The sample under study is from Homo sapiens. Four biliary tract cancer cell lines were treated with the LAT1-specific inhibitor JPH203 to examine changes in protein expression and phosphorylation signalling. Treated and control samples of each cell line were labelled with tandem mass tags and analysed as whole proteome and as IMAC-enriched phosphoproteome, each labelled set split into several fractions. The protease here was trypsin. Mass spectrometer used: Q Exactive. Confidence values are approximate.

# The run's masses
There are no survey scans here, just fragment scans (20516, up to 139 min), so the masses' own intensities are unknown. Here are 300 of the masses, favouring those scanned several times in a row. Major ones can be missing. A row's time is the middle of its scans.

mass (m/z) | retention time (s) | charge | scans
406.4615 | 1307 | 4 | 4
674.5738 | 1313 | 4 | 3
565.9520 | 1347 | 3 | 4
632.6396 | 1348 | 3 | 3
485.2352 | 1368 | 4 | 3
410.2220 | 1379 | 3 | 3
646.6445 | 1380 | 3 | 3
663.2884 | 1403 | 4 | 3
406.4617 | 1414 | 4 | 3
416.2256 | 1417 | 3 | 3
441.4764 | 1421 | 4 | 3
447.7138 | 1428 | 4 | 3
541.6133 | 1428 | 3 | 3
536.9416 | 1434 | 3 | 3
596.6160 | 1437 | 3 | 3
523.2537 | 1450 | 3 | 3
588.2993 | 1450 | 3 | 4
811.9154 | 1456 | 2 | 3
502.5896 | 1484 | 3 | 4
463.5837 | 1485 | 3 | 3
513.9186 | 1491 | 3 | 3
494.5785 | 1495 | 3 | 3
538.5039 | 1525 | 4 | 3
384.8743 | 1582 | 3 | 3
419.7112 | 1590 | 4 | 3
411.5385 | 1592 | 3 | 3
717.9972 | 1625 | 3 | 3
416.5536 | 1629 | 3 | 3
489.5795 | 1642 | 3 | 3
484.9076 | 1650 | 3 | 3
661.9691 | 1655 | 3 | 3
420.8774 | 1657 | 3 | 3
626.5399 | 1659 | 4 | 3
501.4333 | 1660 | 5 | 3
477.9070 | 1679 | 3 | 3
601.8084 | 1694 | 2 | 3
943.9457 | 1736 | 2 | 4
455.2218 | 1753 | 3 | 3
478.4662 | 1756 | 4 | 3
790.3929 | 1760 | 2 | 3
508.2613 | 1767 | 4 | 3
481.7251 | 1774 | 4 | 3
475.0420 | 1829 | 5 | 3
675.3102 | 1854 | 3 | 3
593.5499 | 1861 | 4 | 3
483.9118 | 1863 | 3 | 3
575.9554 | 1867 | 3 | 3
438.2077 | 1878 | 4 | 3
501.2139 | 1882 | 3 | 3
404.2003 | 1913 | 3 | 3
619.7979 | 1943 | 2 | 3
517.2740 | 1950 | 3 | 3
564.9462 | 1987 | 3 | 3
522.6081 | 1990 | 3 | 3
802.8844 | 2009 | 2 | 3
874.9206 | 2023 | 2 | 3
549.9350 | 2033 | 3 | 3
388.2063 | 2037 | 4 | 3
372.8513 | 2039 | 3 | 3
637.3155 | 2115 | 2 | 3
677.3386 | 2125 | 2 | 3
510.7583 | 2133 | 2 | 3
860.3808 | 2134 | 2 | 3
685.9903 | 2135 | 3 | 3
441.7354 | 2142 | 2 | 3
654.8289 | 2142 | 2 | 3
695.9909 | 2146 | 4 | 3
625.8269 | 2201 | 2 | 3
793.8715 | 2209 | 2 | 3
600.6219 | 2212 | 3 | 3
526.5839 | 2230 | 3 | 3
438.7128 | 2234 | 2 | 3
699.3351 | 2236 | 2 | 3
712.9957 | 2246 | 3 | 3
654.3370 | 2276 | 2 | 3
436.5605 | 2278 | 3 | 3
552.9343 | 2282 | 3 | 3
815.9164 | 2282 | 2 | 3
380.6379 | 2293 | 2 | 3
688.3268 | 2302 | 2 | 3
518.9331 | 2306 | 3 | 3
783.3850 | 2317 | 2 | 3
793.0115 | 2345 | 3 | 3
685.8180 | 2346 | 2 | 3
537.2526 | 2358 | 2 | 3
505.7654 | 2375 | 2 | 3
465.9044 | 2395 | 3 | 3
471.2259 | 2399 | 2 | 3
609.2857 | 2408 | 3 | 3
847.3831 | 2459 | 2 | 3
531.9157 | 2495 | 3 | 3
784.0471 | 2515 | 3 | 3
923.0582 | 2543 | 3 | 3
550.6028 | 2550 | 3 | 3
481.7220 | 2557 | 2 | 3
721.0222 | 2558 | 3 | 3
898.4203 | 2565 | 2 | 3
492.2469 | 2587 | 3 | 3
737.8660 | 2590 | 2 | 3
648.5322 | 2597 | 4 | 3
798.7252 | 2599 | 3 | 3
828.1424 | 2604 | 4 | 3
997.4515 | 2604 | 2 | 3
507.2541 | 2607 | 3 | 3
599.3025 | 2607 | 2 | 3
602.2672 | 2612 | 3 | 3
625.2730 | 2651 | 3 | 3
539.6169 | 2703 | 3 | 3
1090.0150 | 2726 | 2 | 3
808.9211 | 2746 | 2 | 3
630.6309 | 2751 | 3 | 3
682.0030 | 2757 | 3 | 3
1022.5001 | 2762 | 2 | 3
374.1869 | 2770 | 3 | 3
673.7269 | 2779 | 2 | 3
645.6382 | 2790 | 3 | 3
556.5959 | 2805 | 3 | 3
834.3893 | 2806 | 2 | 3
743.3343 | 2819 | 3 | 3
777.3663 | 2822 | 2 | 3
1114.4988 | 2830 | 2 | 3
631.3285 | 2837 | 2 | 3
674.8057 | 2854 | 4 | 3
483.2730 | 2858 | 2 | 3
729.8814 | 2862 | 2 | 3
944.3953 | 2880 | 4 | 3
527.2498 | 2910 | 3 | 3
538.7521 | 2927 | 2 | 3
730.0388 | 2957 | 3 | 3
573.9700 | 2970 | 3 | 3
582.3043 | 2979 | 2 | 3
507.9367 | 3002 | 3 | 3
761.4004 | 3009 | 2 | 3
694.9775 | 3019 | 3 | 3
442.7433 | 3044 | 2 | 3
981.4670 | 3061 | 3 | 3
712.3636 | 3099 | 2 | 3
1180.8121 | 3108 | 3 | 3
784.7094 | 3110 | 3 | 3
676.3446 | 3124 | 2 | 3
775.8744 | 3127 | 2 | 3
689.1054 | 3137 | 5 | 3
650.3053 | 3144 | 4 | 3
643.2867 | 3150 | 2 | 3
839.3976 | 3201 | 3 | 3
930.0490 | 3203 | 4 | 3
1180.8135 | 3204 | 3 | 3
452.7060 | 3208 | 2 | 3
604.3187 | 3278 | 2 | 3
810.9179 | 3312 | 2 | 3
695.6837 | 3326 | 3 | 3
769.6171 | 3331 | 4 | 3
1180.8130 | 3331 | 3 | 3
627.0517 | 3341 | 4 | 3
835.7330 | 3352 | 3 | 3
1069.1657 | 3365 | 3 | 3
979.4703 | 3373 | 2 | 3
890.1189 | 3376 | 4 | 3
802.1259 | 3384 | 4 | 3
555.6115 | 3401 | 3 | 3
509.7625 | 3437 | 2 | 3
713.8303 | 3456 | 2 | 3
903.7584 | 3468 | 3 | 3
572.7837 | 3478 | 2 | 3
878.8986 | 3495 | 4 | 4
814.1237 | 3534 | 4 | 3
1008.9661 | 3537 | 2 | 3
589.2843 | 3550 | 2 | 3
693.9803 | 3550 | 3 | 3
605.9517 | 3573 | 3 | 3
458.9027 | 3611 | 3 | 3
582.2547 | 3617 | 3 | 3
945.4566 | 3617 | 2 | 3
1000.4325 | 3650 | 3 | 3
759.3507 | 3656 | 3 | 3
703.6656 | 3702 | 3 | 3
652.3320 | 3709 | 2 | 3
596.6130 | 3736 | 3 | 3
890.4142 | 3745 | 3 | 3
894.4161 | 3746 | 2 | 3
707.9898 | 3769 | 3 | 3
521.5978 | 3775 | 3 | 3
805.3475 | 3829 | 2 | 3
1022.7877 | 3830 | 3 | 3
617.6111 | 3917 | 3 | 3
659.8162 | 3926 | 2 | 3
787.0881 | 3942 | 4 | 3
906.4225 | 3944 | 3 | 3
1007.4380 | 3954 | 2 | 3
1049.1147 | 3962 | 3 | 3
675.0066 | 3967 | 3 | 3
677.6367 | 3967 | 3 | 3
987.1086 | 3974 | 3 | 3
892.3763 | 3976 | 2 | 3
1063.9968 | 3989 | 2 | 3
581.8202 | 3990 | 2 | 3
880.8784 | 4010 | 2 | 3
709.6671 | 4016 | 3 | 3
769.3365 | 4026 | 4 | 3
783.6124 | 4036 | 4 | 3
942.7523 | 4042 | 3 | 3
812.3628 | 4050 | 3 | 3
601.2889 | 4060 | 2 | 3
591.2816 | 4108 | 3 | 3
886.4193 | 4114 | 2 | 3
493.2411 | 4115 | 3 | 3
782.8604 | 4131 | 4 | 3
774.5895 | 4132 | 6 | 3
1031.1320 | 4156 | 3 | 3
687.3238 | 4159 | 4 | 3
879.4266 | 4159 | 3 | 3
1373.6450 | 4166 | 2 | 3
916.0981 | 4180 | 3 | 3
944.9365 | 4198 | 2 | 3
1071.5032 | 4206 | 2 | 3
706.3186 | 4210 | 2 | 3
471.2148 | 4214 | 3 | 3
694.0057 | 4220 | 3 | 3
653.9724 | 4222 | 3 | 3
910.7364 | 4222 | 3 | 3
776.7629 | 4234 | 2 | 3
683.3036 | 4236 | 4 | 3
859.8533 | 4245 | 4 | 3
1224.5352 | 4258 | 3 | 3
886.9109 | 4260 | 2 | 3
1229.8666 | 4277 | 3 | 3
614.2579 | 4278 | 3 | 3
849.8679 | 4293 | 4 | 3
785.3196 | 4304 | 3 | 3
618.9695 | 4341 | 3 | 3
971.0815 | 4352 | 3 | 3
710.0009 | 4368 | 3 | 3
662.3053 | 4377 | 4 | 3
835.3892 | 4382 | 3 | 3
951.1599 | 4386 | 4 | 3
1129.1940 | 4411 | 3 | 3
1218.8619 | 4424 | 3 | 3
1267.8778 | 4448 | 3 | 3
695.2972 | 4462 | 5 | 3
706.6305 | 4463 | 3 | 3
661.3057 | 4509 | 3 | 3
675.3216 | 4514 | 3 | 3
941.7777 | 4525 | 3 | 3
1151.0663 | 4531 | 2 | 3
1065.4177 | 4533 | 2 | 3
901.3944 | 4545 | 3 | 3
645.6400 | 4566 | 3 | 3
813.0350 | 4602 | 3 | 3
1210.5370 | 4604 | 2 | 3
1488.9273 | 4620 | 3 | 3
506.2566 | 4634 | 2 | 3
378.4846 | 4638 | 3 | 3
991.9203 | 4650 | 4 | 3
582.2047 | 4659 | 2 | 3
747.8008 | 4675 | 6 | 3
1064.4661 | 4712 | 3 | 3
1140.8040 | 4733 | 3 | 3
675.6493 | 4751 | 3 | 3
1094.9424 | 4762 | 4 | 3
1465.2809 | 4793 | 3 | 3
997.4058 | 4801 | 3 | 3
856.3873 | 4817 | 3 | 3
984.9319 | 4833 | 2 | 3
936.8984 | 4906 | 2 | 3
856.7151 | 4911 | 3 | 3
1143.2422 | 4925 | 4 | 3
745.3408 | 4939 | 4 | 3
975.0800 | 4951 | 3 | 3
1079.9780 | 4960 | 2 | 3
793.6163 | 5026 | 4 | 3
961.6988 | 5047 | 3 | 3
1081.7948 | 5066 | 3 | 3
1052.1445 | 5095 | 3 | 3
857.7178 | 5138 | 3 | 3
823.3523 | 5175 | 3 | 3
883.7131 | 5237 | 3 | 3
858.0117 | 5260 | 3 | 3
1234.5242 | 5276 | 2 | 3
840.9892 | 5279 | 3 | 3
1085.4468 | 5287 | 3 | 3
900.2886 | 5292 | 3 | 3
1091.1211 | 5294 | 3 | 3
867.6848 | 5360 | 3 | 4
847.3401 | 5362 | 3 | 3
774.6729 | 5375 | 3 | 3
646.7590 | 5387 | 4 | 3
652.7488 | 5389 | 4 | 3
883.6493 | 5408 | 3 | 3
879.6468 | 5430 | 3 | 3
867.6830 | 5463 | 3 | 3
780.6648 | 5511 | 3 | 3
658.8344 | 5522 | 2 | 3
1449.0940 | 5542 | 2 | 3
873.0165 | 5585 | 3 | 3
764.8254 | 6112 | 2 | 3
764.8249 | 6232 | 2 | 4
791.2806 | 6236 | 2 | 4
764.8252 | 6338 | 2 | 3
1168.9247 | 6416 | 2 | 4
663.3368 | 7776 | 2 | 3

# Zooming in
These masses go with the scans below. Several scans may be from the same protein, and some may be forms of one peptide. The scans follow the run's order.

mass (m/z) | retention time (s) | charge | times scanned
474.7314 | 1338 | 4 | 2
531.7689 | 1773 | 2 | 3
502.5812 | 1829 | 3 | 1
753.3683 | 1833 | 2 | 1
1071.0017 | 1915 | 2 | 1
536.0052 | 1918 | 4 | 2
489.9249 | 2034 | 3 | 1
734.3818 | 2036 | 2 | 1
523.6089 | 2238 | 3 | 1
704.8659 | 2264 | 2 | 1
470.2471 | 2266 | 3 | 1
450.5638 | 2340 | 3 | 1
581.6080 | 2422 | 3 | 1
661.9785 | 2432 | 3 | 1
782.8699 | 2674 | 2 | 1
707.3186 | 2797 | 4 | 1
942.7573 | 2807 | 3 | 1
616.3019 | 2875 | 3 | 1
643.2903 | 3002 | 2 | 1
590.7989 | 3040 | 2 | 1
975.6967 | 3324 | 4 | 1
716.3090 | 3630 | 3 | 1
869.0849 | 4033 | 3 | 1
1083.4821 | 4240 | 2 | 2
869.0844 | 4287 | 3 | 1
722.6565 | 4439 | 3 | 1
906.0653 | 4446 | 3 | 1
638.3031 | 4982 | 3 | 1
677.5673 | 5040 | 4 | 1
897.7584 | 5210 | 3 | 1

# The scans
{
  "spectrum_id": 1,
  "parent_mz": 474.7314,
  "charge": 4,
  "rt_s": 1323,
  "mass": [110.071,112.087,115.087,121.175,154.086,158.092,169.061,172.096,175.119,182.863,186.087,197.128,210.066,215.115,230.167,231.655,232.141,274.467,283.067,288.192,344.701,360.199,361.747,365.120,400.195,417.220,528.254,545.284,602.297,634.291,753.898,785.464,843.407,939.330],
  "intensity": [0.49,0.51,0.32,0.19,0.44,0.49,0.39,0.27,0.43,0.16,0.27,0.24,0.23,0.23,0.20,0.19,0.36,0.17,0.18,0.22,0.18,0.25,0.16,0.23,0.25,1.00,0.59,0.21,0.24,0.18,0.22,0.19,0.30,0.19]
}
Top hit: (+229.16)-RTS(+79.97)NERPGSGQGQGR (0.50) or (+229.16)-RT(+79.97)SNERPGSGQGQGR (0.35) or (+229.16)-RTSNERPGS(+79.97)GQGQGR (0.15)
What each peak is (best match): {"y4": 417.220, "y5-NH3": 528.254, "imm. R-NH3": 112.087, "y1-NH3": 158.092, "y1": 175.119, "y2": 232.141, "y9": 843.407, "GQ internal": 186.087, "y3": 360.199, "y4-NH3": 400.195, "y6": 602.297, "y2-NH3": 215.115, "y5": 545.284}

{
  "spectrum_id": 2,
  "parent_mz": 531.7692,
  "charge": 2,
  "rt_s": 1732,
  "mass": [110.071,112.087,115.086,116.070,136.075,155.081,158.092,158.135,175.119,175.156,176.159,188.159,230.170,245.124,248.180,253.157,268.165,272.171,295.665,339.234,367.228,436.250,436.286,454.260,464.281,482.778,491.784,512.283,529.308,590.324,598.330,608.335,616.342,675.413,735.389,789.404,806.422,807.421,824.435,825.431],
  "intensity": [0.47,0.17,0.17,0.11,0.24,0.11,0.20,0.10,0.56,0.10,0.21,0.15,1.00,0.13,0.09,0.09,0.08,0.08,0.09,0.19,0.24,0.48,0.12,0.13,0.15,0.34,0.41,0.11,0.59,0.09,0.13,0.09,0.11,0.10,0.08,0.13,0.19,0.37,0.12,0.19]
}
Top hit: (+229.16)-HS(+79.97)PGLSR (0.99)
What each peak is: {"cleaved tag": 230.170, "y5": 529.308, "y1": 175.119, "b2-H3PO4": 436.250, "imm. H": 110.071, "p-H3PO4^2": 482.778, "b1": 367.228, "y1-NH3": 158.092, "a1": 339.234, "imm. R-NH3": 112.087, "y6-H3PO4": 598.330, "y2-NH3": 245.124, "PG internal": 155.081, "y5-NH3": 512.283, "b4-H3PO4": 590.324, "b4-H3PO4^2": 295.665, "PGL internal": 268.165}

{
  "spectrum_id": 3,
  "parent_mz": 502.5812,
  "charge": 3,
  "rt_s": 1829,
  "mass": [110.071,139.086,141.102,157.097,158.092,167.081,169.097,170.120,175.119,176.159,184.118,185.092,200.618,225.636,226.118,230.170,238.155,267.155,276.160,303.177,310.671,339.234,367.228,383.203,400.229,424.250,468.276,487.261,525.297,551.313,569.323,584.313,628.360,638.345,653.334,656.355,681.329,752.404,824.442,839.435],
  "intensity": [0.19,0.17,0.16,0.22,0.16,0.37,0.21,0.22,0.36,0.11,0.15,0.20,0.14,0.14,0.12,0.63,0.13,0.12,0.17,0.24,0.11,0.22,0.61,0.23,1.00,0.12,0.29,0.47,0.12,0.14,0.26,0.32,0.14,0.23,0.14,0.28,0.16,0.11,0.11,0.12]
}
Top hit: (+229.16)-HTTSVS(+79.97)PSPAGR (0.98)
What each peak is: {"y4": 400.229, "cleaved tag": 230.170, "b1": 367.228, "y5": 487.261, "PS-H2O internal": 167.081, "y1": 175.119, "y6": 584.313, "b2": 468.276, "b4": 656.355, "b3": 569.323, "y3": 303.177, "y4-NH3": 383.203, "b4-H2O": 638.345, "PS-CO internal": 157.097, "a1": 339.234, "PA internal": 169.097, "PS internal": 185.092, "imm. H": 110.071, "b3-H2O^2": 276.160, "PA-CO internal": 141.102, "y1-NH3": 158.092, "b1^2": 184.118, "a4": 628.360, "b3-H2O": 551.313, "b2-H2O^2": 225.636, "y7-H3PO4": 653.334, "y4^2": 200.618, "y9-H3PO4": 839.435, "PAG internal": 226.118, "b6-H3PO4": 824.442, "y8-H3PO4": 752.404}

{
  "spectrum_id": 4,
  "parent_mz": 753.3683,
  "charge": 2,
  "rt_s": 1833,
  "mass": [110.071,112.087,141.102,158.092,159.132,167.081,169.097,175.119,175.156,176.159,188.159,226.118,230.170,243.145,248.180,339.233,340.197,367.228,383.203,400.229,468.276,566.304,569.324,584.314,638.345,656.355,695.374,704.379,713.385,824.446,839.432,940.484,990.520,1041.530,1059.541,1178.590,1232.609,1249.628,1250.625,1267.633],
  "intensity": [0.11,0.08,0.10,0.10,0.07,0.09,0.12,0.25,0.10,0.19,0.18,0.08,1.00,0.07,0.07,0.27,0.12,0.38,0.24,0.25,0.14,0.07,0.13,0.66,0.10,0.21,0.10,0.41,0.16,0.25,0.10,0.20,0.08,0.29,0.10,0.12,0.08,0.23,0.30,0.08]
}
Same neutral mass as scan 3, in a different charge state and at about the same time. Recurring here: scan 3's b1, b2, b3, b4, y1, y4 and y6.
Top hit: (+229.16)-HTTSVS(+79.97)PSPAGR (0.98)
What each peak is: {"cleaved tag": 230.170, "y6": 584.314, "p-H3PO4^2": 704.379, "b1": 367.228, "y11-H3PO4": 1041.530, "a1": 339.233, "b6-H3PO4": 824.446, "y4": 400.229, "y1": 175.119, "y4-NH3": 383.203, "b4": 656.355, "y10-H3PO4": 940.484, "b2": 468.276, "b3": 569.324, "PA internal": 169.097, "imm. H": 110.071, "PA-CO internal": 141.102, "y1-NH3": 158.092, "y9-H3PO4": 839.432, "b4-H2O": 638.345, "imm. R-NH3": 112.087, "PAG internal": 226.118, "y6-H2O": 566.304}

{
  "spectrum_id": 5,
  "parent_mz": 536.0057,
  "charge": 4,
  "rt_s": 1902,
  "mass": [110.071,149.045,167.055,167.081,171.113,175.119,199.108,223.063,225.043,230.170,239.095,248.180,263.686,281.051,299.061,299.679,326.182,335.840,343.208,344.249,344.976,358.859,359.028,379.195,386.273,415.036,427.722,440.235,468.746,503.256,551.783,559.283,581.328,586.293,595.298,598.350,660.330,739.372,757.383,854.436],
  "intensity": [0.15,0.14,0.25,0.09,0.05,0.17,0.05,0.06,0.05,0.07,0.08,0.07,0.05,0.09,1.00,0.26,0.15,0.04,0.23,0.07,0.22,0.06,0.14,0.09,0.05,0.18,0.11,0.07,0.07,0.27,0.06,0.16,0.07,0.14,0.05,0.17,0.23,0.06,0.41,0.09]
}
Top hit: (+229.16)-RPDHSGGS(+79.97)PSPPTSEPAR (0.95)
What each peak is: {"y7": 757.383, "b8-H3PO4^2": 503.256, "b3^2": 299.679, "y3": 343.208, "y6": 660.330, "y1": 175.119, "b3": 598.350, "y5": 559.283, "imm. H": 110.071, "y3-NH3": 326.182, "y8^2": 427.722, "y7^2": 379.195, "y8": 854.436, "b6^2": 440.235, "b7^2": 468.746, "cleaved tag": 230.170, "b3-NH3": 581.328, "b9-H3PO4^2": 551.783, "y7-H2O": 739.372, "b1": 386.273, "PT-CO internal": 171.113, "b10-H3PO4^2": 595.298, "PT internal": 199.108}

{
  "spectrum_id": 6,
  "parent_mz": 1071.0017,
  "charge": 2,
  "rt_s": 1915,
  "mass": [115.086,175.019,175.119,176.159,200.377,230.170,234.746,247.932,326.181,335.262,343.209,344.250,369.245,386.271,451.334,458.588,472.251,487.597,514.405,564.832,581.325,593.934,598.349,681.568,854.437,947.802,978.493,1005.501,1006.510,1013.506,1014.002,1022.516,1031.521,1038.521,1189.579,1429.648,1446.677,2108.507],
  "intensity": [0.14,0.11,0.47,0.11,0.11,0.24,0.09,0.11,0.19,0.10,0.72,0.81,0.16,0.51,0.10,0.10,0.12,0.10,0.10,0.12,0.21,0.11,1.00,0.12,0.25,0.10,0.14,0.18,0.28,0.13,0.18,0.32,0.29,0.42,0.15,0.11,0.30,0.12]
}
Same neutral mass as scan 5, at another charge and at about the same time. The peaks in common include that scan's b1, b3, y1, y3 and y8.
Top hit: (+229.16)-RPDHSGGS(+79.97)PSPPTSEPAR (0.85) or other (0.15)
What each peak is: {"b3": 598.349, "y3": 343.209, "b1": 386.271, "y1": 175.119, "y10": 1038.521, "y8": 854.437, "cleaved tag": 230.170, "b3-NH3": 581.325, "y3-NH3": 326.181, "b8-H3PO4": 1005.501, "b10-H3PO4": 1189.579, "y4": 472.251}

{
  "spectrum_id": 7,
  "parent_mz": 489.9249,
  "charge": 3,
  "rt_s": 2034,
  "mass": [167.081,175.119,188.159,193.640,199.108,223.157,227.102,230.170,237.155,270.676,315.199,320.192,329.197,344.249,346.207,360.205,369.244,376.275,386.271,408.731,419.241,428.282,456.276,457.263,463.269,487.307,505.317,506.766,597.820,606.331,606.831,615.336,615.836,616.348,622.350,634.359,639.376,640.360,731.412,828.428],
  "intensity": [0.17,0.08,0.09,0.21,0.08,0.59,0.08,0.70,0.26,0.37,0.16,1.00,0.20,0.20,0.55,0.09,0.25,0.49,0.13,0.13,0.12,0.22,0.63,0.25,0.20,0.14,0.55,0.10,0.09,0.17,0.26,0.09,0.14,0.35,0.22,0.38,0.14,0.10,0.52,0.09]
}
Top hit: (+229.16)-RSPS(+79.97)PEEK(+229.16) (0.98)
What each peak is: {"b4-H3PO4^2": 320.192, "cleaved tag": 230.170, "b2-NH3": 456.276, "y2": 505.317, "y4": 731.412, "y1": 376.275, "y3": 634.359, "y3-H2O": 616.348, "b2^2": 237.155, "p-H3PO4^3": 457.263, "b1^2": 193.640, "y2-H2O": 487.307, "b4-H3PO4": 639.376, "b1": 386.271, "PE-CO internal": 199.108, "PE internal": 227.102}

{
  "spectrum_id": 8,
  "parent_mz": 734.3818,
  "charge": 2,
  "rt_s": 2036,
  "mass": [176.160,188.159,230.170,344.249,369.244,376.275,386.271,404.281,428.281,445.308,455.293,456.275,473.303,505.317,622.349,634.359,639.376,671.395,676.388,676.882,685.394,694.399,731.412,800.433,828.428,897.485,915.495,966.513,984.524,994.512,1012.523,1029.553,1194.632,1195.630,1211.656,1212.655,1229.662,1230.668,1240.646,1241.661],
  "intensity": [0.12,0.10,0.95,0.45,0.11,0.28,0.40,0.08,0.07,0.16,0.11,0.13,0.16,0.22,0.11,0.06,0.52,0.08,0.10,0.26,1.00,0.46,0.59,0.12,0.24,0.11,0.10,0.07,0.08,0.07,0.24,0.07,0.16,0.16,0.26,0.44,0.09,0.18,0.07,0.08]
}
The same neutral mass as scan 7, at another charge and at about the same time. The peaks in common include scan 7's b1, y1, y2, y3 and y4.
Top hit: (+229.16)-RSPS(+79.97)PEEK(+229.16) (0.98)
What each peak is: {"p-H3PO4^2": 685.394, "cleaved tag": 230.170, "y4": 731.412, "b4-H3PO4": 639.376, "b1": 386.271, "y1": 376.275, "y2": 505.317, "b2": 473.303, "a2": 445.308, "b2-NH3": 456.275, "y5-H3PO4": 800.433, "y6-H3PO4": 897.485, "b2-H2O": 455.293, "y7-H3PO4": 984.524, "b7-H3PO4": 994.512, "y3": 634.359}

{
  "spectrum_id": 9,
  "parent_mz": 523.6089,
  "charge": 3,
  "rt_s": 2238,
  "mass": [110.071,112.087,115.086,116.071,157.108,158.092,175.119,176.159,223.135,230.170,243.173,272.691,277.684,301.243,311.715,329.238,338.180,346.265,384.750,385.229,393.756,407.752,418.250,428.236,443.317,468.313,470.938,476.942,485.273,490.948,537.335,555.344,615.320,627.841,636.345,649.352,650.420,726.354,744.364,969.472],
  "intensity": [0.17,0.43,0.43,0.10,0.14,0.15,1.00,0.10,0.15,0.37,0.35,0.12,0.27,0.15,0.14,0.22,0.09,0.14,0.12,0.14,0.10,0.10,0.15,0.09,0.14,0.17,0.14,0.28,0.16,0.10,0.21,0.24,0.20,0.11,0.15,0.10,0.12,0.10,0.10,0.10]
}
Top hit: (+229.16)-VRS(+79.97)LETENRR (0.90) or (+229.16)-VRSLET(+79.97)ENRR (0.10)
What each peak is (best match): {"y1": 175.119, "imm. R-NH3": 112.087, "cleaved tag": 230.170, "b2^2": 243.173, "b3-H3PO4^2": 277.684, "b1": 329.238, "b2-NH3": 468.313, "a1": 301.243, "y1-NH3": 158.092, "y3^2": 223.135, "y1-H2O": 157.108, "p-H3PO4^3": 490.948, "y3-NH3": 428.236, "y5^2": 338.180}

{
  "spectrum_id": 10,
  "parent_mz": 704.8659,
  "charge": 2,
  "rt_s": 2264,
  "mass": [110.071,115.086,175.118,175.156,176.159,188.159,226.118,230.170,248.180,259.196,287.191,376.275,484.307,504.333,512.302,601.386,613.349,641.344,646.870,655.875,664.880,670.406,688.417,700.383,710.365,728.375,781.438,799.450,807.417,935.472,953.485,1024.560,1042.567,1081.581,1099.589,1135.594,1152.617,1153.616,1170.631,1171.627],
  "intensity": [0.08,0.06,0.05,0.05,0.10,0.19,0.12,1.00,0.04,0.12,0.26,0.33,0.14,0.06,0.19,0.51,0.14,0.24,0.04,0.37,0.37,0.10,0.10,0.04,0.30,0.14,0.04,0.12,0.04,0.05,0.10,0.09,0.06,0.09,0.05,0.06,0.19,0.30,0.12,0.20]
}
Top hit: (+229.16)-GPQES(+79.97)PQK(+229.16) (0.99)
What each peak is: {"cleaved tag": 230.170, "y3": 601.386, "p-H3PO4^2": 655.875, "y1": 376.275, "b5-H3PO4": 710.365, "b1": 287.191, "b4": 641.344, "b3": 512.302, "a4": 613.349, "a3": 484.307, "PQ internal": 226.118, "y5-H3PO4": 799.450, "a1": 259.196, "y4-H3PO4": 670.406, "y7-H3PO4": 1024.560, "y2": 504.333, "b7-H3PO4": 935.472, "b6-H3PO4": 807.417}

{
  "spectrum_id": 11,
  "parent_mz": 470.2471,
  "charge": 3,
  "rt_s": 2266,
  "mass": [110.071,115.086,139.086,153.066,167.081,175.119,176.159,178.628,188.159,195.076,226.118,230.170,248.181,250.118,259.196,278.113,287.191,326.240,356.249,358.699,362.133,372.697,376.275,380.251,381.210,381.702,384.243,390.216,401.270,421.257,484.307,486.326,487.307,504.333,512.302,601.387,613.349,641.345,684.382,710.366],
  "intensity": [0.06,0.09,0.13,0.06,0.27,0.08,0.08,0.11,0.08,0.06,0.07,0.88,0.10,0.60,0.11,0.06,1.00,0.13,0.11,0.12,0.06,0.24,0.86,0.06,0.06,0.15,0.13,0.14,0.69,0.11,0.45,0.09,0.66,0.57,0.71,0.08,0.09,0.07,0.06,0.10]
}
Same neutral mass as scan 10, in a different charge state and at about the same time. The peaks in common include that scan's b1, b3, b4, y1, y2 and y3.
Top hit: (+229.16)-GPQES(+79.97)PQK(+229.16) (0.99)
What each peak is: {"b1": 287.191, "cleaved tag": 230.170, "y1": 376.275, "b3": 512.302, "y2-NH3": 487.307, "y2": 504.333, "a3": 484.307, "b2": 384.243, "a2": 356.249, "a1": 259.196, "b5-H3PO4": 710.366, "y2-H2O": 486.326, "a4": 613.349, "y3": 601.387, "PQ internal": 226.118, "b4": 641.345}

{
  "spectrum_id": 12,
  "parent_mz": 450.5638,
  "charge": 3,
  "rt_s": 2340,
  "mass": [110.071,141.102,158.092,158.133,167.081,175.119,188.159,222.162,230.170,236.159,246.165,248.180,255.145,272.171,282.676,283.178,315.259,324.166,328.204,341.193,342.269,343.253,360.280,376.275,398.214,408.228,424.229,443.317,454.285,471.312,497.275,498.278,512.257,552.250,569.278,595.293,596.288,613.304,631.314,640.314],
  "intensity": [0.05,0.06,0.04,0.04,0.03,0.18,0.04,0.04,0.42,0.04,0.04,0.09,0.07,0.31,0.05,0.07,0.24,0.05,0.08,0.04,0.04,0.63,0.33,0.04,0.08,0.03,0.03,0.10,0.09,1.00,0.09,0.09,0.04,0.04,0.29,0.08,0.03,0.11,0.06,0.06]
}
Top hit: (+229.16)-IQPAGNTS(+79.97)PR (0.95)
What each peak is: {"b2": 471.312, "b1": 343.253, "cleaved tag": 230.170, "y2": 272.171, "a1": 315.259, "y1": 175.119, "y6-H3PO4": 613.304, "a2": 443.317, "b2-NH3": 454.285, "y2-NH3": 255.145, "y3-H3PO4": 341.193, "y1-NH3": 158.092}

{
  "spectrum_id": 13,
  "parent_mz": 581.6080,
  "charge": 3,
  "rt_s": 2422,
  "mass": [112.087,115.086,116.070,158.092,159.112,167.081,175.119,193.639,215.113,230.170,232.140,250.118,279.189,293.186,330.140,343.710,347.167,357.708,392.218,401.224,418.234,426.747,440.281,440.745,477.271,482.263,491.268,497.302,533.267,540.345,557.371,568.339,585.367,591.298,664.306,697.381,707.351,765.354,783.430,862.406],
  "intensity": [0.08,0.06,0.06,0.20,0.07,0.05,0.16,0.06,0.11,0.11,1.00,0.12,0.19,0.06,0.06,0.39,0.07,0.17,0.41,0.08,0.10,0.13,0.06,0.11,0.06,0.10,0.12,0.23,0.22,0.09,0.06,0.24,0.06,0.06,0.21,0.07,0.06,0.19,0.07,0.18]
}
Top hit: (+229.16)-RAGAES(+79.97)PTMSVDGR (0.99)
What each peak is: {"y2": 232.140, "b6-H3PO4^2": 392.218, "b4-NH3": 568.339, "b3-NH3": 497.302, "y5": 533.267, "y6": 664.306, "y1-NH3": 158.092, "y7": 765.354, "y8": 862.406, "b5^2": 357.708, "y1": 175.119, "b8-H3PO4^2": 491.268, "b7-H3PO4^2": 440.745, "cleaved tag": 230.170, "y2-NH3": 215.113, "imm. R-NH3": 112.087, "b5-NH3": 697.381, "b6-H3PO4": 783.430, "y3": 347.167, "b12-H3PO4^2": 707.351, "b2-NH3": 440.281, "b4": 585.367, "a4": 557.371, "b1^2": 193.639, "y3-NH3": 330.140, "b4^2": 293.186}

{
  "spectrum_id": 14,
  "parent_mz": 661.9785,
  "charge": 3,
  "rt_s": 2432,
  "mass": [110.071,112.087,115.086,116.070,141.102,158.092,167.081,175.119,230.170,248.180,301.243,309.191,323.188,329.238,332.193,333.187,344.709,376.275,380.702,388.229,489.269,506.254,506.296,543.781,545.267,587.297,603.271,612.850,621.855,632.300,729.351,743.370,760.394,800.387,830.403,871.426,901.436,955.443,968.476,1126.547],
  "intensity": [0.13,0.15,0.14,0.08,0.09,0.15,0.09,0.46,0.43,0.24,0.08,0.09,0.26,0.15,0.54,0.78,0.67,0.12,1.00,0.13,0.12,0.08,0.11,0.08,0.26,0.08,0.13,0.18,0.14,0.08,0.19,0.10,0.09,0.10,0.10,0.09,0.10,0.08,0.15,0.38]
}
Top hit: (+229.16)-VC(+57.02)RN(+0.98)S(+79.97)APASVSPDGTR (0.50) or (+229.16)-VC(+57.02)RNSAPAS(+79.97)VSPDGTR as its M+1 isotope (0.30) or (+229.16)-VC(+57.02)RNSAPASVS(+79.97)PDGTR as its M+1 isotope (0.05)
What each peak is (best match): {"b4^2": 380.702, "y3": 333.187, "y1": 175.119, "cleaved tag": 230.170, "y12-H3PO4": 1126.547, "b3^2": 323.188, "y5": 545.267, "y10-H2O": 968.476, "b1": 329.238, "imm. R-NH3": 112.087, "y1-NH3": 158.092, "b2": 489.269, "y8-H2O": 800.387, "b4-NH3": 743.370, "b4": 760.394, "y9-H2O": 871.426, "y6": 632.300, "a1": 301.243}

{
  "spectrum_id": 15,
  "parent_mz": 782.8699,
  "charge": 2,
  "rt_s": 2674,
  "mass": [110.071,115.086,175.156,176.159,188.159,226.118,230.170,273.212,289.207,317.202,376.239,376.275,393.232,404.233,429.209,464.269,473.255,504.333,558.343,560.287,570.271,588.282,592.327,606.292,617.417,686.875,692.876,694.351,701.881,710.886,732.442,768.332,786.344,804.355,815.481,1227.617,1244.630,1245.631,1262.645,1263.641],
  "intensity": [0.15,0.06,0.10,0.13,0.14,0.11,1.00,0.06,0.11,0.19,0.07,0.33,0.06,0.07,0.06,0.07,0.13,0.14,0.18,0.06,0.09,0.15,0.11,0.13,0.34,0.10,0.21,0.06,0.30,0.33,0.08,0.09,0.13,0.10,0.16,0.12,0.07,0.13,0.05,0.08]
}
Top hit: (+229.16)-SSS(+79.97)DM(+15.99)DLQK(+229.16) (0.98)
What each peak is: {"cleaved tag": 230.170, "y3": 617.417, "y1": 376.275, "b1": 317.202, "y5-CH4SO": 815.481, "b4-H3PO4": 588.282, "y2": 504.333, "b3-H3PO4": 473.255, "a1": 289.207, "y4": 732.442, "a2": 376.239, "b2": 404.233}

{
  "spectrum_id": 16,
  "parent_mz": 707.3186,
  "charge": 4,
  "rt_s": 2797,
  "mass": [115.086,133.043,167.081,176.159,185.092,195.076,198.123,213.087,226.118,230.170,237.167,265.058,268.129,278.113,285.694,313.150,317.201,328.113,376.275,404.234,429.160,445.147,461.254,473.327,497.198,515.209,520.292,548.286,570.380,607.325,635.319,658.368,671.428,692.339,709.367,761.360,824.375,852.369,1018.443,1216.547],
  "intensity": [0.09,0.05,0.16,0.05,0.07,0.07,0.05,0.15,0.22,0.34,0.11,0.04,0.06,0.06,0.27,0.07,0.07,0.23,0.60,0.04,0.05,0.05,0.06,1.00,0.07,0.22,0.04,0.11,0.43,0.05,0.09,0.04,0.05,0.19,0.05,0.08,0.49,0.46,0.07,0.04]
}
Top hit: (+229.16)-SSGSSGC(+57.02)PS(+79.97)PTPQSSDPDDTPPK(+229.16) (0.65) or (+229.16)-SSGSSGC(+57.02)PSPT(+79.97)PQSSDPDDTPPK(+229.16) (0.25) or (+229.16)-SSGSSGC(+57.02)PSPTPQS(+79.97)SDPDDTPPK(+229.16) (0.05) or (+229.16)-SSGSSGC(+57.02)PSPTPQSS(+79.97)DPDDTPPK(+229.16) (0.05)
What each peak is (best match): {"y2": 473.327, "y1": 376.275, "a7": 824.375, "b7": 852.369, "y3": 570.380, "cleaved tag": 230.170, "y3^2": 285.694, "DPD internal": 328.113, "PQ internal": 226.118, "PQSSD internal": 515.209, "b6": 692.339, "DP internal": 213.087, "y2^2": 237.167, "b4": 548.286, "b5": 635.319, "PQS internal": 313.150, "b9-H3PO4": 1018.443, "b1": 317.201, "DP-CO internal": 185.092, "b3": 461.254, "PQ-CO internal": 198.123, "a5": 607.325, "imm. C(cam)": 133.043, "y4": 671.428, "PDDT internal": 429.160, "b2": 404.234, "PS(+79.97) internal": 265.058, "b11-H3PO4": 1216.547, "a4": 520.292}

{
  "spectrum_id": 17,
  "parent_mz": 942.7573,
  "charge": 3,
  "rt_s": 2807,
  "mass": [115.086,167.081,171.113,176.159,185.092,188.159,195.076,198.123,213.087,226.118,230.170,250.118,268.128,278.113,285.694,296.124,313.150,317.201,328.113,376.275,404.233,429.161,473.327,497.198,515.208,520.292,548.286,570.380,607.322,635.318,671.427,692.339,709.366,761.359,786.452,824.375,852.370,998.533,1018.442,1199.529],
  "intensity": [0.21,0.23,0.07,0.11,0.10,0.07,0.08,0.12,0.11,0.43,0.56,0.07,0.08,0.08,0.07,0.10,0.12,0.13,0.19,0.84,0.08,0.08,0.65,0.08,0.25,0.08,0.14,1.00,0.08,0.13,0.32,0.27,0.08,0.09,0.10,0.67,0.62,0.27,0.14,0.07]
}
Top hit: (+229.16)-SSGSSGC(+57.02)PS(+79.97)PTPQSSDPDDTPPK(+229.16) (0.75) or (+229.16)-SSGSSGC(+57.02)PSPT(+79.97)PQSSDPDDTPPK(+229.16) (0.15)
What each peak is (best match): {"y3": 570.380, "y1": 376.275, "a7": 824.375, "y2": 473.327, "b7": 852.370, "cleaved tag": 230.170, "PQ internal": 226.118, "y4": 671.427, "b6": 692.339, "y7": 998.533, "PQSSD internal": 515.208, "DPD internal": 328.113, "b4": 548.286, "b9-H3PO4": 1018.442, "b1": 317.201, "b5": 635.318, "PQ-CO internal": 198.123, "PQS internal": 313.150, "DP internal": 213.087, "y5": 786.452, "DP-CO internal": 185.092, "b2": 404.233, "a5": 607.322, "PDDT internal": 429.161, "a4": 520.292, "y3^2": 285.694}

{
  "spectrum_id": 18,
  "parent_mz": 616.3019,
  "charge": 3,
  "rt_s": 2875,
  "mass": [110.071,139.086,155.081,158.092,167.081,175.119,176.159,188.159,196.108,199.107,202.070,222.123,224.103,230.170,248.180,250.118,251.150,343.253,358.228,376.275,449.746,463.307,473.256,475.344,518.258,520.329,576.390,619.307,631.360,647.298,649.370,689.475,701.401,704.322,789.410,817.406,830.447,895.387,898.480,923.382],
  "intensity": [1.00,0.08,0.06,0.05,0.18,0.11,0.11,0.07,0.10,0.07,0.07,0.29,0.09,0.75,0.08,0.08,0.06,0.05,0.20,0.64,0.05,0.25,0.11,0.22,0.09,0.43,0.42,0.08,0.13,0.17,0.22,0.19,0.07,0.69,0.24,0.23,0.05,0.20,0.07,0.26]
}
Top hit: (+229.16)-LATGEEEGGGSS(+79.97)SK(+229.16) (0.30) or (+229.16)-LATGEEEGGGS(+79.97)SSK(+229.16) (0.25) or other (0.45)
What each peak is (best match): {"cleaved tag": 230.170, "y1": 376.275, "y2": 463.307, "b5": 701.401, "b6": 830.447, "b1": 343.253}

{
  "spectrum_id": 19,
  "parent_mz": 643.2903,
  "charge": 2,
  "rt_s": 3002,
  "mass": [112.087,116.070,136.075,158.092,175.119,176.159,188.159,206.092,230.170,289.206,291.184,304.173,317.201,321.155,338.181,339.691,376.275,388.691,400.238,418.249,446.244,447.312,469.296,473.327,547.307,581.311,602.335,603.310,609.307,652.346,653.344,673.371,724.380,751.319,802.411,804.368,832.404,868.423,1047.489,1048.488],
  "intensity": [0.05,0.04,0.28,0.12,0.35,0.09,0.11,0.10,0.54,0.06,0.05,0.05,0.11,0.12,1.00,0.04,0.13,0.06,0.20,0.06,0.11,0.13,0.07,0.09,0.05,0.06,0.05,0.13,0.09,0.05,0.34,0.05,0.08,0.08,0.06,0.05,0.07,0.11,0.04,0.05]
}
Top hit: (+229.16)-STFST(+79.97)N(+0.98)YR (0.50) or (+229.16)-STFST(+79.97)NYR as its M+1 isotope (0.20) or (+229.16)-STFS(+79.97)TNYR as its M+1 isotope (0.05) or other (0.25)
What each peak is (best match): {"y2": 338.181, "cleaved tag": 230.170, "y1": 175.119, "imm. Y": 136.075, "b2-H2O": 400.238, "y2-NH3": 321.155, "y1-NH3": 158.092, "b1": 317.201, "b2": 418.249, "a1": 289.206, "imm. R-NH3": 112.087, "b3-H2O": 547.307, "b4": 652.346}

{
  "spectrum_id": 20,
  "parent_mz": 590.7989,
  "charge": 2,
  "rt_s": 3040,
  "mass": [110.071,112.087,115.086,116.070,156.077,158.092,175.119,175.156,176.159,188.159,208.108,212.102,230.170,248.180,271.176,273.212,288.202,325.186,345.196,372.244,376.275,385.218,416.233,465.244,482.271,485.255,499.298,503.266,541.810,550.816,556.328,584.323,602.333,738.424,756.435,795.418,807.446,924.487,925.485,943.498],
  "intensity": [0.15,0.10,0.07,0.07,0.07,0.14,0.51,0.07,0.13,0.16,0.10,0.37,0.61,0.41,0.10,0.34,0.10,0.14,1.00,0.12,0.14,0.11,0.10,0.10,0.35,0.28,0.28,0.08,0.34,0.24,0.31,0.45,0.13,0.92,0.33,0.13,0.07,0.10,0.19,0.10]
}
Top hit: not identified

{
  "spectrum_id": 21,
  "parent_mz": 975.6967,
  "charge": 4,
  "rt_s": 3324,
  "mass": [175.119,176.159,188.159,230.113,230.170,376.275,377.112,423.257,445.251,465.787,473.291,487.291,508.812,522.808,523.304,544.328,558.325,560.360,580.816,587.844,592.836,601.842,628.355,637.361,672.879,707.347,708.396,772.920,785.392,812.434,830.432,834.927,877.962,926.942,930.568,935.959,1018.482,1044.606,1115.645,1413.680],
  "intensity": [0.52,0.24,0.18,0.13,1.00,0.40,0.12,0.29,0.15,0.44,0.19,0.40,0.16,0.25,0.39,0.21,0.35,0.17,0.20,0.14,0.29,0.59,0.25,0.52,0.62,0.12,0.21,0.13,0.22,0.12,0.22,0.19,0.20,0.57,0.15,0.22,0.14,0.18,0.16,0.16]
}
Top hit: (+229.16)-K(+229.16)EEQAASAAAEDTC(+57.02)DVGVS(+79.97)S(+79.97)DDDK(+229.16)GAQAAR (0.90)
What each peak is: {"cleaved tag": 230.170, "b9^2": 672.879, "b7^2": 601.842, "b8^2": 637.361, "y1": 175.119, "y7^2": 465.787, "b4^2": 487.291, "y8^2": 523.304, "b6^2": 558.325, "b7-H2O^2": 592.836, "b3^2": 423.257, "b8-H2O^2": 628.355, "b5^2": 522.808, "b12^2": 830.432, "b10^2": 708.396, "y9^2": 580.816, "DK(+229.16) internal": 473.291, "b5": 1044.606, "b6": 1115.645, "y4": 445.251, "y7": 930.568, "b15^2": 1018.482, "b11^2": 772.920, "AAS internal": 230.113, "DTC(+57.02) internal": 377.112}

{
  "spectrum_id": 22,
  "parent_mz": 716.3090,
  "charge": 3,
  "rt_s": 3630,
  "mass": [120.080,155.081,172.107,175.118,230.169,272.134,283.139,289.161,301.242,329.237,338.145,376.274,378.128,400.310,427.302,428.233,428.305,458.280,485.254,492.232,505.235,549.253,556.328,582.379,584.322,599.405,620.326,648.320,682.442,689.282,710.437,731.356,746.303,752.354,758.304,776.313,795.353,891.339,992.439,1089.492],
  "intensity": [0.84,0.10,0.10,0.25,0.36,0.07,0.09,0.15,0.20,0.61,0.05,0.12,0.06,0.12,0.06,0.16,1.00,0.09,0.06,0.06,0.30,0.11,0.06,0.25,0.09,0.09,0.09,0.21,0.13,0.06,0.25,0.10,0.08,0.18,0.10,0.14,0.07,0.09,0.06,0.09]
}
Top hit: (+229.16)-VVPGQFDDADSS(+79.97)DSENR (0.80) or (+229.16)-VVPGQFDDADS(+79.97)SDSENR (0.15)
What each peak is (best match): {"b2": 428.305, "imm. F": 120.080, "b1": 329.237, "cleaved tag": 230.169, "y4": 505.235, "b5": 710.437, "y1": 175.118, "b4": 582.379, "a1": 301.242, "y2": 289.161, "y7-H3PO4": 776.313, "a5": 682.442, "a2": 400.310, "PG internal": 155.081, "PGQ internal": 283.139, "y8-H3PO4": 891.339, "y2-NH3": 272.134, "y6-H3PO4": 689.282, "FDD internal": 378.128}

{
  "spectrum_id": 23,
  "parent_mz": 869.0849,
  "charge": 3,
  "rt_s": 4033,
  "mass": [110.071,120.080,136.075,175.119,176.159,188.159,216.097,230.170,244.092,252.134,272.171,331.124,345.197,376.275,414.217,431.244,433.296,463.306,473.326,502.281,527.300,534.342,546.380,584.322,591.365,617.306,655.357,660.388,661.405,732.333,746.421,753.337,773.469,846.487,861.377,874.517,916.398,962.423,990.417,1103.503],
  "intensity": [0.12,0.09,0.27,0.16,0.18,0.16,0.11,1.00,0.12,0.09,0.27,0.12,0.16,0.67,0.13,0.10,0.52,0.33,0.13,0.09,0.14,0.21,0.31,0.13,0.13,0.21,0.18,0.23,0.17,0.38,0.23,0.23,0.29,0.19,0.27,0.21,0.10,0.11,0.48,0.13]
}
Top hit: (+229.16)-NSADDEELTNDSLTLS(+79.97)QSK(+229.16) (0.99)
What each peak is: {"cleaved tag": 230.170, "y1": 376.275, "b7": 990.417, "b5": 732.333, "y2": 463.306, "y5-H3PO4": 773.469, "b6": 861.377, "y4-H3PO4": 660.388, "b4": 617.306, "y6-H3PO4": 874.517, "b2-NH3": 414.217, "y3": 591.365, "b8": 1103.503, "TND internal": 331.124, "a7": 962.423, "b2": 431.244, "b3": 502.281}

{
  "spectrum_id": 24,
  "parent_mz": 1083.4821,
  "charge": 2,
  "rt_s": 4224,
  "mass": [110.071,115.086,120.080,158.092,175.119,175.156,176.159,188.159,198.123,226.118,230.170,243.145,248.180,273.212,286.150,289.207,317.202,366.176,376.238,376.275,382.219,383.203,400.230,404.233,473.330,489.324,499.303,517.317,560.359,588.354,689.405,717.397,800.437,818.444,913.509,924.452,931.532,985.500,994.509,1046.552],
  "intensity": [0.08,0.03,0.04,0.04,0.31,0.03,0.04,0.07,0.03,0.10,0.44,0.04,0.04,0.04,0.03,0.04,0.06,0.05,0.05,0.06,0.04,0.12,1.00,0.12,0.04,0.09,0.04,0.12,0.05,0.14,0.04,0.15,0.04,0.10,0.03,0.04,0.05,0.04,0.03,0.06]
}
Top hit: (+229.16)-SSLAETLDS(+79.97)TGS(+79.97)LDPQR (0.40) or (+229.16)-SSLAETLDS(+79.97)T(+79.97)GSLDPQR (0.35) or (+229.16)-SSLAETLDST(+79.97)GS(+79.97)LDPQR (0.25)
What each peak is (best match): {"y3": 400.230, "cleaved tag": 230.170, "y1": 175.119, "b5": 717.397, "b4": 588.354, "b2": 404.233, "y3-NH3": 383.203, "b3": 517.317, "b6": 818.444, "PQ internal": 226.118, "a3": 489.324, "b8": 1046.552, "b1": 317.202, "a4": 560.359, "a2": 376.238, "b7": 931.532, "y3-H2O": 382.219, "b6-H2O": 800.437, "a5": 689.405, "b3-H2O": 499.303, "a1": 289.207, "y1-NH3": 158.092, "PQ-CO internal": 198.123, "y2-NH3": 286.150, "b7-H2O": 913.509}

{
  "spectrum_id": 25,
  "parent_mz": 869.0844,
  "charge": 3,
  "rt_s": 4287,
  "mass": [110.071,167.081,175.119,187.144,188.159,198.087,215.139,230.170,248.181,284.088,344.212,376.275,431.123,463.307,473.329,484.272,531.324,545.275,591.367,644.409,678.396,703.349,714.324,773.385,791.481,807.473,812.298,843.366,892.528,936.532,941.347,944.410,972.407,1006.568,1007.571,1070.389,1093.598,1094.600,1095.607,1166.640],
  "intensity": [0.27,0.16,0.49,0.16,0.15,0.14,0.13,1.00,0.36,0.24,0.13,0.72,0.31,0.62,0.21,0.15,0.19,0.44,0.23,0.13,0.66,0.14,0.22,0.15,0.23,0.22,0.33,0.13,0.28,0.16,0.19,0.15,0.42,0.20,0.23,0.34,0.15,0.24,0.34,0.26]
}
Same precursor as scan 23, but 4 min later. A modification may sit on another residue here, which would move the fragments between the two sites. Recurring here: scan 23's y1, y2 and y3.
Top hit: (+229.16)-NS(+79.97)ADDEELTNDSLTLSQSK(+229.16) (0.99)
What each peak is: {"cleaved tag": 230.170, "y1": 376.275, "y4": 678.396, "y2": 463.307, "b7-H3PO4": 972.407, "b7": 1070.389, "b5": 812.298, "y6": 892.528, "y3": 591.367, "y5": 791.481, "b5-H3PO4": 714.324, "b6": 941.347, "LT-CO internal": 187.144, "b3-H3PO4": 484.272, "b1": 344.212, "LT internal": 215.139, "b6-H3PO4": 843.366}

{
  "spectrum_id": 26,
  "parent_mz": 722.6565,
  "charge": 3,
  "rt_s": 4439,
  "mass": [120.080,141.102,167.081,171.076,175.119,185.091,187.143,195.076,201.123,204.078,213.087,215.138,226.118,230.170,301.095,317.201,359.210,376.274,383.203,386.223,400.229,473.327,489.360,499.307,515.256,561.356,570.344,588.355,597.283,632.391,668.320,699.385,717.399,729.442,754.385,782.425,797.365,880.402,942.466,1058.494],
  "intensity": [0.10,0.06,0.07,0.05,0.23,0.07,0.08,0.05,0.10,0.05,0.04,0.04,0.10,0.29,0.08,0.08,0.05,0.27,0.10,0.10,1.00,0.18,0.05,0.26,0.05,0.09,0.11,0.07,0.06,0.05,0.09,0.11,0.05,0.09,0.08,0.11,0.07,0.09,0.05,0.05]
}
Top hit: (+229.16)-SS(+79.97)LAETLDSTGS(+79.97)LDPQR (0.65) or (+229.16)-SS(+79.97)LAETLDS(+79.97)TGSLDPQR (0.15) or (+229.16)-SS(+79.97)LAETLDST(+79.97)GSLDPQR (0.10) or (+229.16)-SS(+79.97)LAET(+79.97)LDSTGSLDPQR (0.05)
What each peak is (best match): {"y3": 400.229, "cleaved tag": 230.170, "b3-H3PO4": 499.307, "y1": 175.119, "b5-H3PO4": 699.385, "b4-H3PO4": 570.344, "PQ internal": 226.118, "b2-H3PO4": 386.223, "y3-NH3": 383.203, "b4": 668.320, "b6-H2O": 880.402, "b1": 317.201, "TL-CO internal": 187.143, "y7-H3PO4": 754.385, "b5": 797.365, "DP-CO internal": 185.091, "b3": 597.283, "y9-H3PO4": 942.466, "y4": 515.256, "TL internal": 215.138, "DP internal": 213.087}

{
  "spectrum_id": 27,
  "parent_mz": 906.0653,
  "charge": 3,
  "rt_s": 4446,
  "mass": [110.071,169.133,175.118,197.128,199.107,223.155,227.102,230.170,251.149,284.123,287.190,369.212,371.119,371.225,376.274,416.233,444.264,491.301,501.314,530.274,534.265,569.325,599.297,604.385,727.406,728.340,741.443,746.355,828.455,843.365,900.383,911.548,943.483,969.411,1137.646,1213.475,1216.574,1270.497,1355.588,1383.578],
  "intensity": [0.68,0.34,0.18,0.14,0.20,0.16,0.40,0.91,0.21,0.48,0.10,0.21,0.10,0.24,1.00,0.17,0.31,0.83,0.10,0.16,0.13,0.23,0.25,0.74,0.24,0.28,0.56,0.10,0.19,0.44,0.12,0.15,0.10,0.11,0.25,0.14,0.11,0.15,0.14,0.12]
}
Top hit: (+229.16)-GEGGS(+79.97)EDGS(+79.97)EDGLPEGIHLDK(+229.16) (0.99)
What each peak is: {"y1": 376.274, "cleaved tag": 230.170, "y2": 491.301, "y3": 604.385, "imm. H": 110.071, "y4": 741.443, "PEG internal": 284.123, "b7-H3PO4": 843.365, "PE internal": 227.102, "b6-H3PO4": 728.340, "b5-H3PO4": 599.297, "y8": 1137.646, "y4^2": 371.225, "y8^2": 569.325, "IH internal": 251.149, "PE-CO internal": 199.107, "b2": 416.233, "IH-CO internal": 223.155, "b4": 530.274, "y6": 911.548, "PEGIH internal": 534.265, "p-NH3^3": 900.383, "b1": 287.190}

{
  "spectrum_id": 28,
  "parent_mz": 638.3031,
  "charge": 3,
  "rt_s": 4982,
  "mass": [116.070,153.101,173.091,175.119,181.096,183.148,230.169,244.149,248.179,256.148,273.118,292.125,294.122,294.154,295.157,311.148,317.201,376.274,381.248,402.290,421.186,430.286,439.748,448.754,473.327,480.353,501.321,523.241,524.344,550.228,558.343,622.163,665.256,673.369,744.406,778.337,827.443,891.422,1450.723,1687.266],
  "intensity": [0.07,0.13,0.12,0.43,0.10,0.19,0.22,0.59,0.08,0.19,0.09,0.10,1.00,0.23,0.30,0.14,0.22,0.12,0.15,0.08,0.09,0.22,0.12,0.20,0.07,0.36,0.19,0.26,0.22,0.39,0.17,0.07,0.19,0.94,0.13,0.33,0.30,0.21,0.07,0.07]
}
Top hit: (+229.16)-SIAGDAT(+79.97)PLLDEMDR (0.99)
What each peak is: {"b5": 673.369, "y1": 175.119, "y4": 550.228, "y6": 778.337, "b7-H3PO4": 827.443, "cleaved tag": 230.169, "b2": 430.286, "b1": 317.201, "y7": 891.422, "b3": 501.321, "y5": 665.256, "b4": 558.343, "b6": 744.406, "y3": 421.186, "y2-NH3": 273.118, "a2": 402.290, "a3": 473.327}

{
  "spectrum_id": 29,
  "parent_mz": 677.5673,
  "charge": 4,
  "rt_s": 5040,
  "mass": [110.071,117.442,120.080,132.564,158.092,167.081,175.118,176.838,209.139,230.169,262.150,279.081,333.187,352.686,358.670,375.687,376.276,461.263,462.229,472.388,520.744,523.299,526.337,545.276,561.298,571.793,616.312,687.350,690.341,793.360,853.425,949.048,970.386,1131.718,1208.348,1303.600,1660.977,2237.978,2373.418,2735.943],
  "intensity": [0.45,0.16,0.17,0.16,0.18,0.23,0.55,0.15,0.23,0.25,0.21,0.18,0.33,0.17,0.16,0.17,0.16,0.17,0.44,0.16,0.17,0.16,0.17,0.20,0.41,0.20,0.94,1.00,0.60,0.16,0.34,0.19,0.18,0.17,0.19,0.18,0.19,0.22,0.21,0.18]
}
Top hit: (+229.16)-EEGAAPS(+79.97)PTHVAELATM(+15.99)EVESAR (0.75) or (+229.16)-EEGAAPSPT(+79.97)HVAELATM(+15.99)EVESAR (0.10) or other (0.15)
What each peak is (best match): {"b5": 687.350, "b4": 616.312, "y6": 690.341, "y1": 175.118, "imm. H": 110.071, "y4": 462.229, "y5": 561.298, "b7-H3PO4": 853.425, "y3": 333.187, "cleaved tag": 230.169, "b3": 545.276, "y1-NH3": 158.092, "b13^2": 793.360}

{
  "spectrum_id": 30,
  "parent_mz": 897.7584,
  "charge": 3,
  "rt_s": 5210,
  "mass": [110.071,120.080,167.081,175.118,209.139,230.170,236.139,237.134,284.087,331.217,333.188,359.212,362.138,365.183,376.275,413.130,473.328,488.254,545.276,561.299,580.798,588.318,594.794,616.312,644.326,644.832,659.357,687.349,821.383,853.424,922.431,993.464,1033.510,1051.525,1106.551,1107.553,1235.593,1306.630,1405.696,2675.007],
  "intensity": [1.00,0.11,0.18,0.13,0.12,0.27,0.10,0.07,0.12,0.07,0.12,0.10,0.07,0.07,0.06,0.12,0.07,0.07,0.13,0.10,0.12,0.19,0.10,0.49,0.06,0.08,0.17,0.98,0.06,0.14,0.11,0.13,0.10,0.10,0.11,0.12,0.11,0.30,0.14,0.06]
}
Top hit: (+229.16)-EEGAAPS(+79.97)PTHVAELATMEVESAR (0.90) or (+229.16)-EEGAAPSPT(+79.97)HVAELATMEVESAR (0.10)
What each peak is (best match): {"imm. H": 110.071, "b5": 687.349, "b4": 616.312, "y12": 1306.630, "cleaved tag": 230.170, "a4": 588.318, "a5": 659.357, "b7-H3PO4": 853.424, "y13": 1405.696, "b3": 545.276, "y9": 993.464, "y1": 175.118, "y3": 333.188, "HV-CO internal": 209.139, "y10 M+1": 1107.553, "y11": 1235.593, "y8": 922.431, "y10": 1106.551, "b1": 359.212, "b9-H3PO4": 1051.525, "y5": 561.299, "b10-H3PO4^2": 594.794, "b11-H3PO4^2 M+1": 644.832, "HV internal": 237.134, "TME internal": 362.138, "b2": 488.254, "a1": 331.217, "b11-H3PO4^2": 644.326, "y7": 821.383}

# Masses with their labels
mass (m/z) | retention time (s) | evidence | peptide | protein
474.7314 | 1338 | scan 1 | (+229.16)-RTS(+79.97)NERPGSGQGQGR (site uncertain) | SNIP1
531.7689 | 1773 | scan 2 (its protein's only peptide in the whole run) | (+229.16)-HS(+79.97)PGLSR | CEP85 (rests on one peptide)
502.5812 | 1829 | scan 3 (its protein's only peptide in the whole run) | (+229.16)-HTTSVS(+79.97)PSPAGR | DOCK4 (rests on one peptide)
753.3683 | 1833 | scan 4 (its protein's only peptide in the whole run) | (+229.16)-HTTSVS(+79.97)PSPAGR | DOCK4 (rests on one peptide)
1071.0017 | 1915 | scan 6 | (+229.16)-RPDHSGGS(+79.97)PSPPTSEPAR | SNIP1
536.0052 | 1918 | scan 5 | (+229.16)-RPDHSGGS(+79.97)PSPPTSEPAR | SNIP1
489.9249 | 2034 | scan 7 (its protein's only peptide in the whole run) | (+229.16)-RSPS(+79.97)PEEK(+229.16) | DNAJB2 (rests on one peptide)
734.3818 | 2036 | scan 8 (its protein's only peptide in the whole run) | (+229.16)-RSPS(+79.97)PEEK(+229.16) | DNAJB2 (rests on one peptide)
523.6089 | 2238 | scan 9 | (+229.16)-VRS(+79.97)LETENRR (site uncertain) | KRT18 (or a close relative)
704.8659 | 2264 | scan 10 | (+229.16)-GPQES(+79.97)PQK(+229.16) | STK11IP
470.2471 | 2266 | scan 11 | (+229.16)-GPQES(+79.97)PQK(+229.16) | STK11IP
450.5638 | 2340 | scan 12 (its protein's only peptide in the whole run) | (+229.16)-IQPAGNTS(+79.97)PR | CSNK1E (rests on one peptide)
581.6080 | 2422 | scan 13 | (+229.16)-RAGAES(+79.97)PTMSVDGR | ZNF217
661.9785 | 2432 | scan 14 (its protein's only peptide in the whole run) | (+229.16)-VC(+57.02)RN(+0.98)S(+79.97)APASVSPDGTR (modification uncertain) | DOCK4 (rests on one peptide)
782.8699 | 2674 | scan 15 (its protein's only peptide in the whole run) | (+229.16)-SSS(+79.97)DM(+15.99)DLQK(+229.16) | SH3D19 (rests on one peptide)
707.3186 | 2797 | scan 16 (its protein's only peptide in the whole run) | (+229.16)-SSGSSGC(+57.02)PS(+79.97)PTPQSSDPDDTPPK(+229.16) (site uncertain) | CBX6 (rests on one peptide)
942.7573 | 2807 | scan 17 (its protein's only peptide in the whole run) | (+229.16)-SSGSSGC(+57.02)PS(+79.97)PTPQSSDPDDTPPK(+229.16) (site uncertain) | CBX6 (rests on one peptide)
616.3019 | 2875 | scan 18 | (+229.16)-LATGEEEGGGSS(+79.97)SK(+229.16) (only a guess) | ABL1, if the peptide is right
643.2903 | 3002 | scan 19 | (+229.16)-STFST(+79.97)N(+0.98)YR (uncertain) | KRT18 (or a close relative), if the peptide is right
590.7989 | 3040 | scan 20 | no label | -
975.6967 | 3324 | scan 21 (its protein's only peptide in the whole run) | (+229.16)-K(+229.16)EEQAASAAAEDTC(+57.02)DVGVS(+79.97)S(+79.97)DDDK(+229.16)GAQAAR | LPIN2 (rests on one peptide)
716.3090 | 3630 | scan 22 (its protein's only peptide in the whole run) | (+229.16)-VVPGQFDDADSS(+79.97)DSENR (site uncertain) | RIOK1 (rests on one peptide)
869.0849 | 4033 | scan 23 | (+229.16)-NSADDEELTNDSLTLS(+79.97)QSK(+229.16) | PHF14
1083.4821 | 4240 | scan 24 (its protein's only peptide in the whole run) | (+229.16)-SSLAETLDS(+79.97)TGS(+79.97)LDPQR (site uncertain) | SLC23A2 (rests on one peptide)
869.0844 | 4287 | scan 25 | (+229.16)-NS(+79.97)ADDEELTNDSLTLSQSK(+229.16) | PHF14
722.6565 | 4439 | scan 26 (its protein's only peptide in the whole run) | (+229.16)-SS(+79.97)LAETLDSTGS(+79.97)LDPQR (site uncertain) | SLC23A2 (rests on one peptide)
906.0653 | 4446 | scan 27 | (+229.16)-GEGGS(+79.97)EDGS(+79.97)EDGLPEGIHLDK(+229.16) | ZNF217
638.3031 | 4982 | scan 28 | (+229.16)-SIAGDAT(+79.97)PLLDEMDR | SUPT6H
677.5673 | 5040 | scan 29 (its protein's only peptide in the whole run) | (+229.16)-EEGAAPS(+79.97)PTHVAELATM(+15.99)EVESAR (site uncertain) | SNX15 (rests on one peptide)
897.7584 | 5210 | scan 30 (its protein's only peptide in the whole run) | (+229.16)-EEGAAPS(+79.97)PTHVAELATMEVESAR (site uncertain) | SNX15 (rests on one peptide)

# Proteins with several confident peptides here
- Scans 1, 5 and 6: 2 peptides of Smad nuclear-interacting protein 1 (SNIP1, Q8TAD8). These scans cover residues 45-62 and 151-165 of its 396 residues.
- Scans 3, 4 and 14: 2 peptides of Dedicator of cytokinesis protein 4 (DOCK4, Q8N1I0). These scans cover residues 1610-1625 and 1803-1814 of its 1966 residues.
- Scans 13 and 27: 2 peptides of Zinc finger protein 217 (ZNF217, O75362). These scans cover residues 402-415 and 437-457 of its 1048 residues.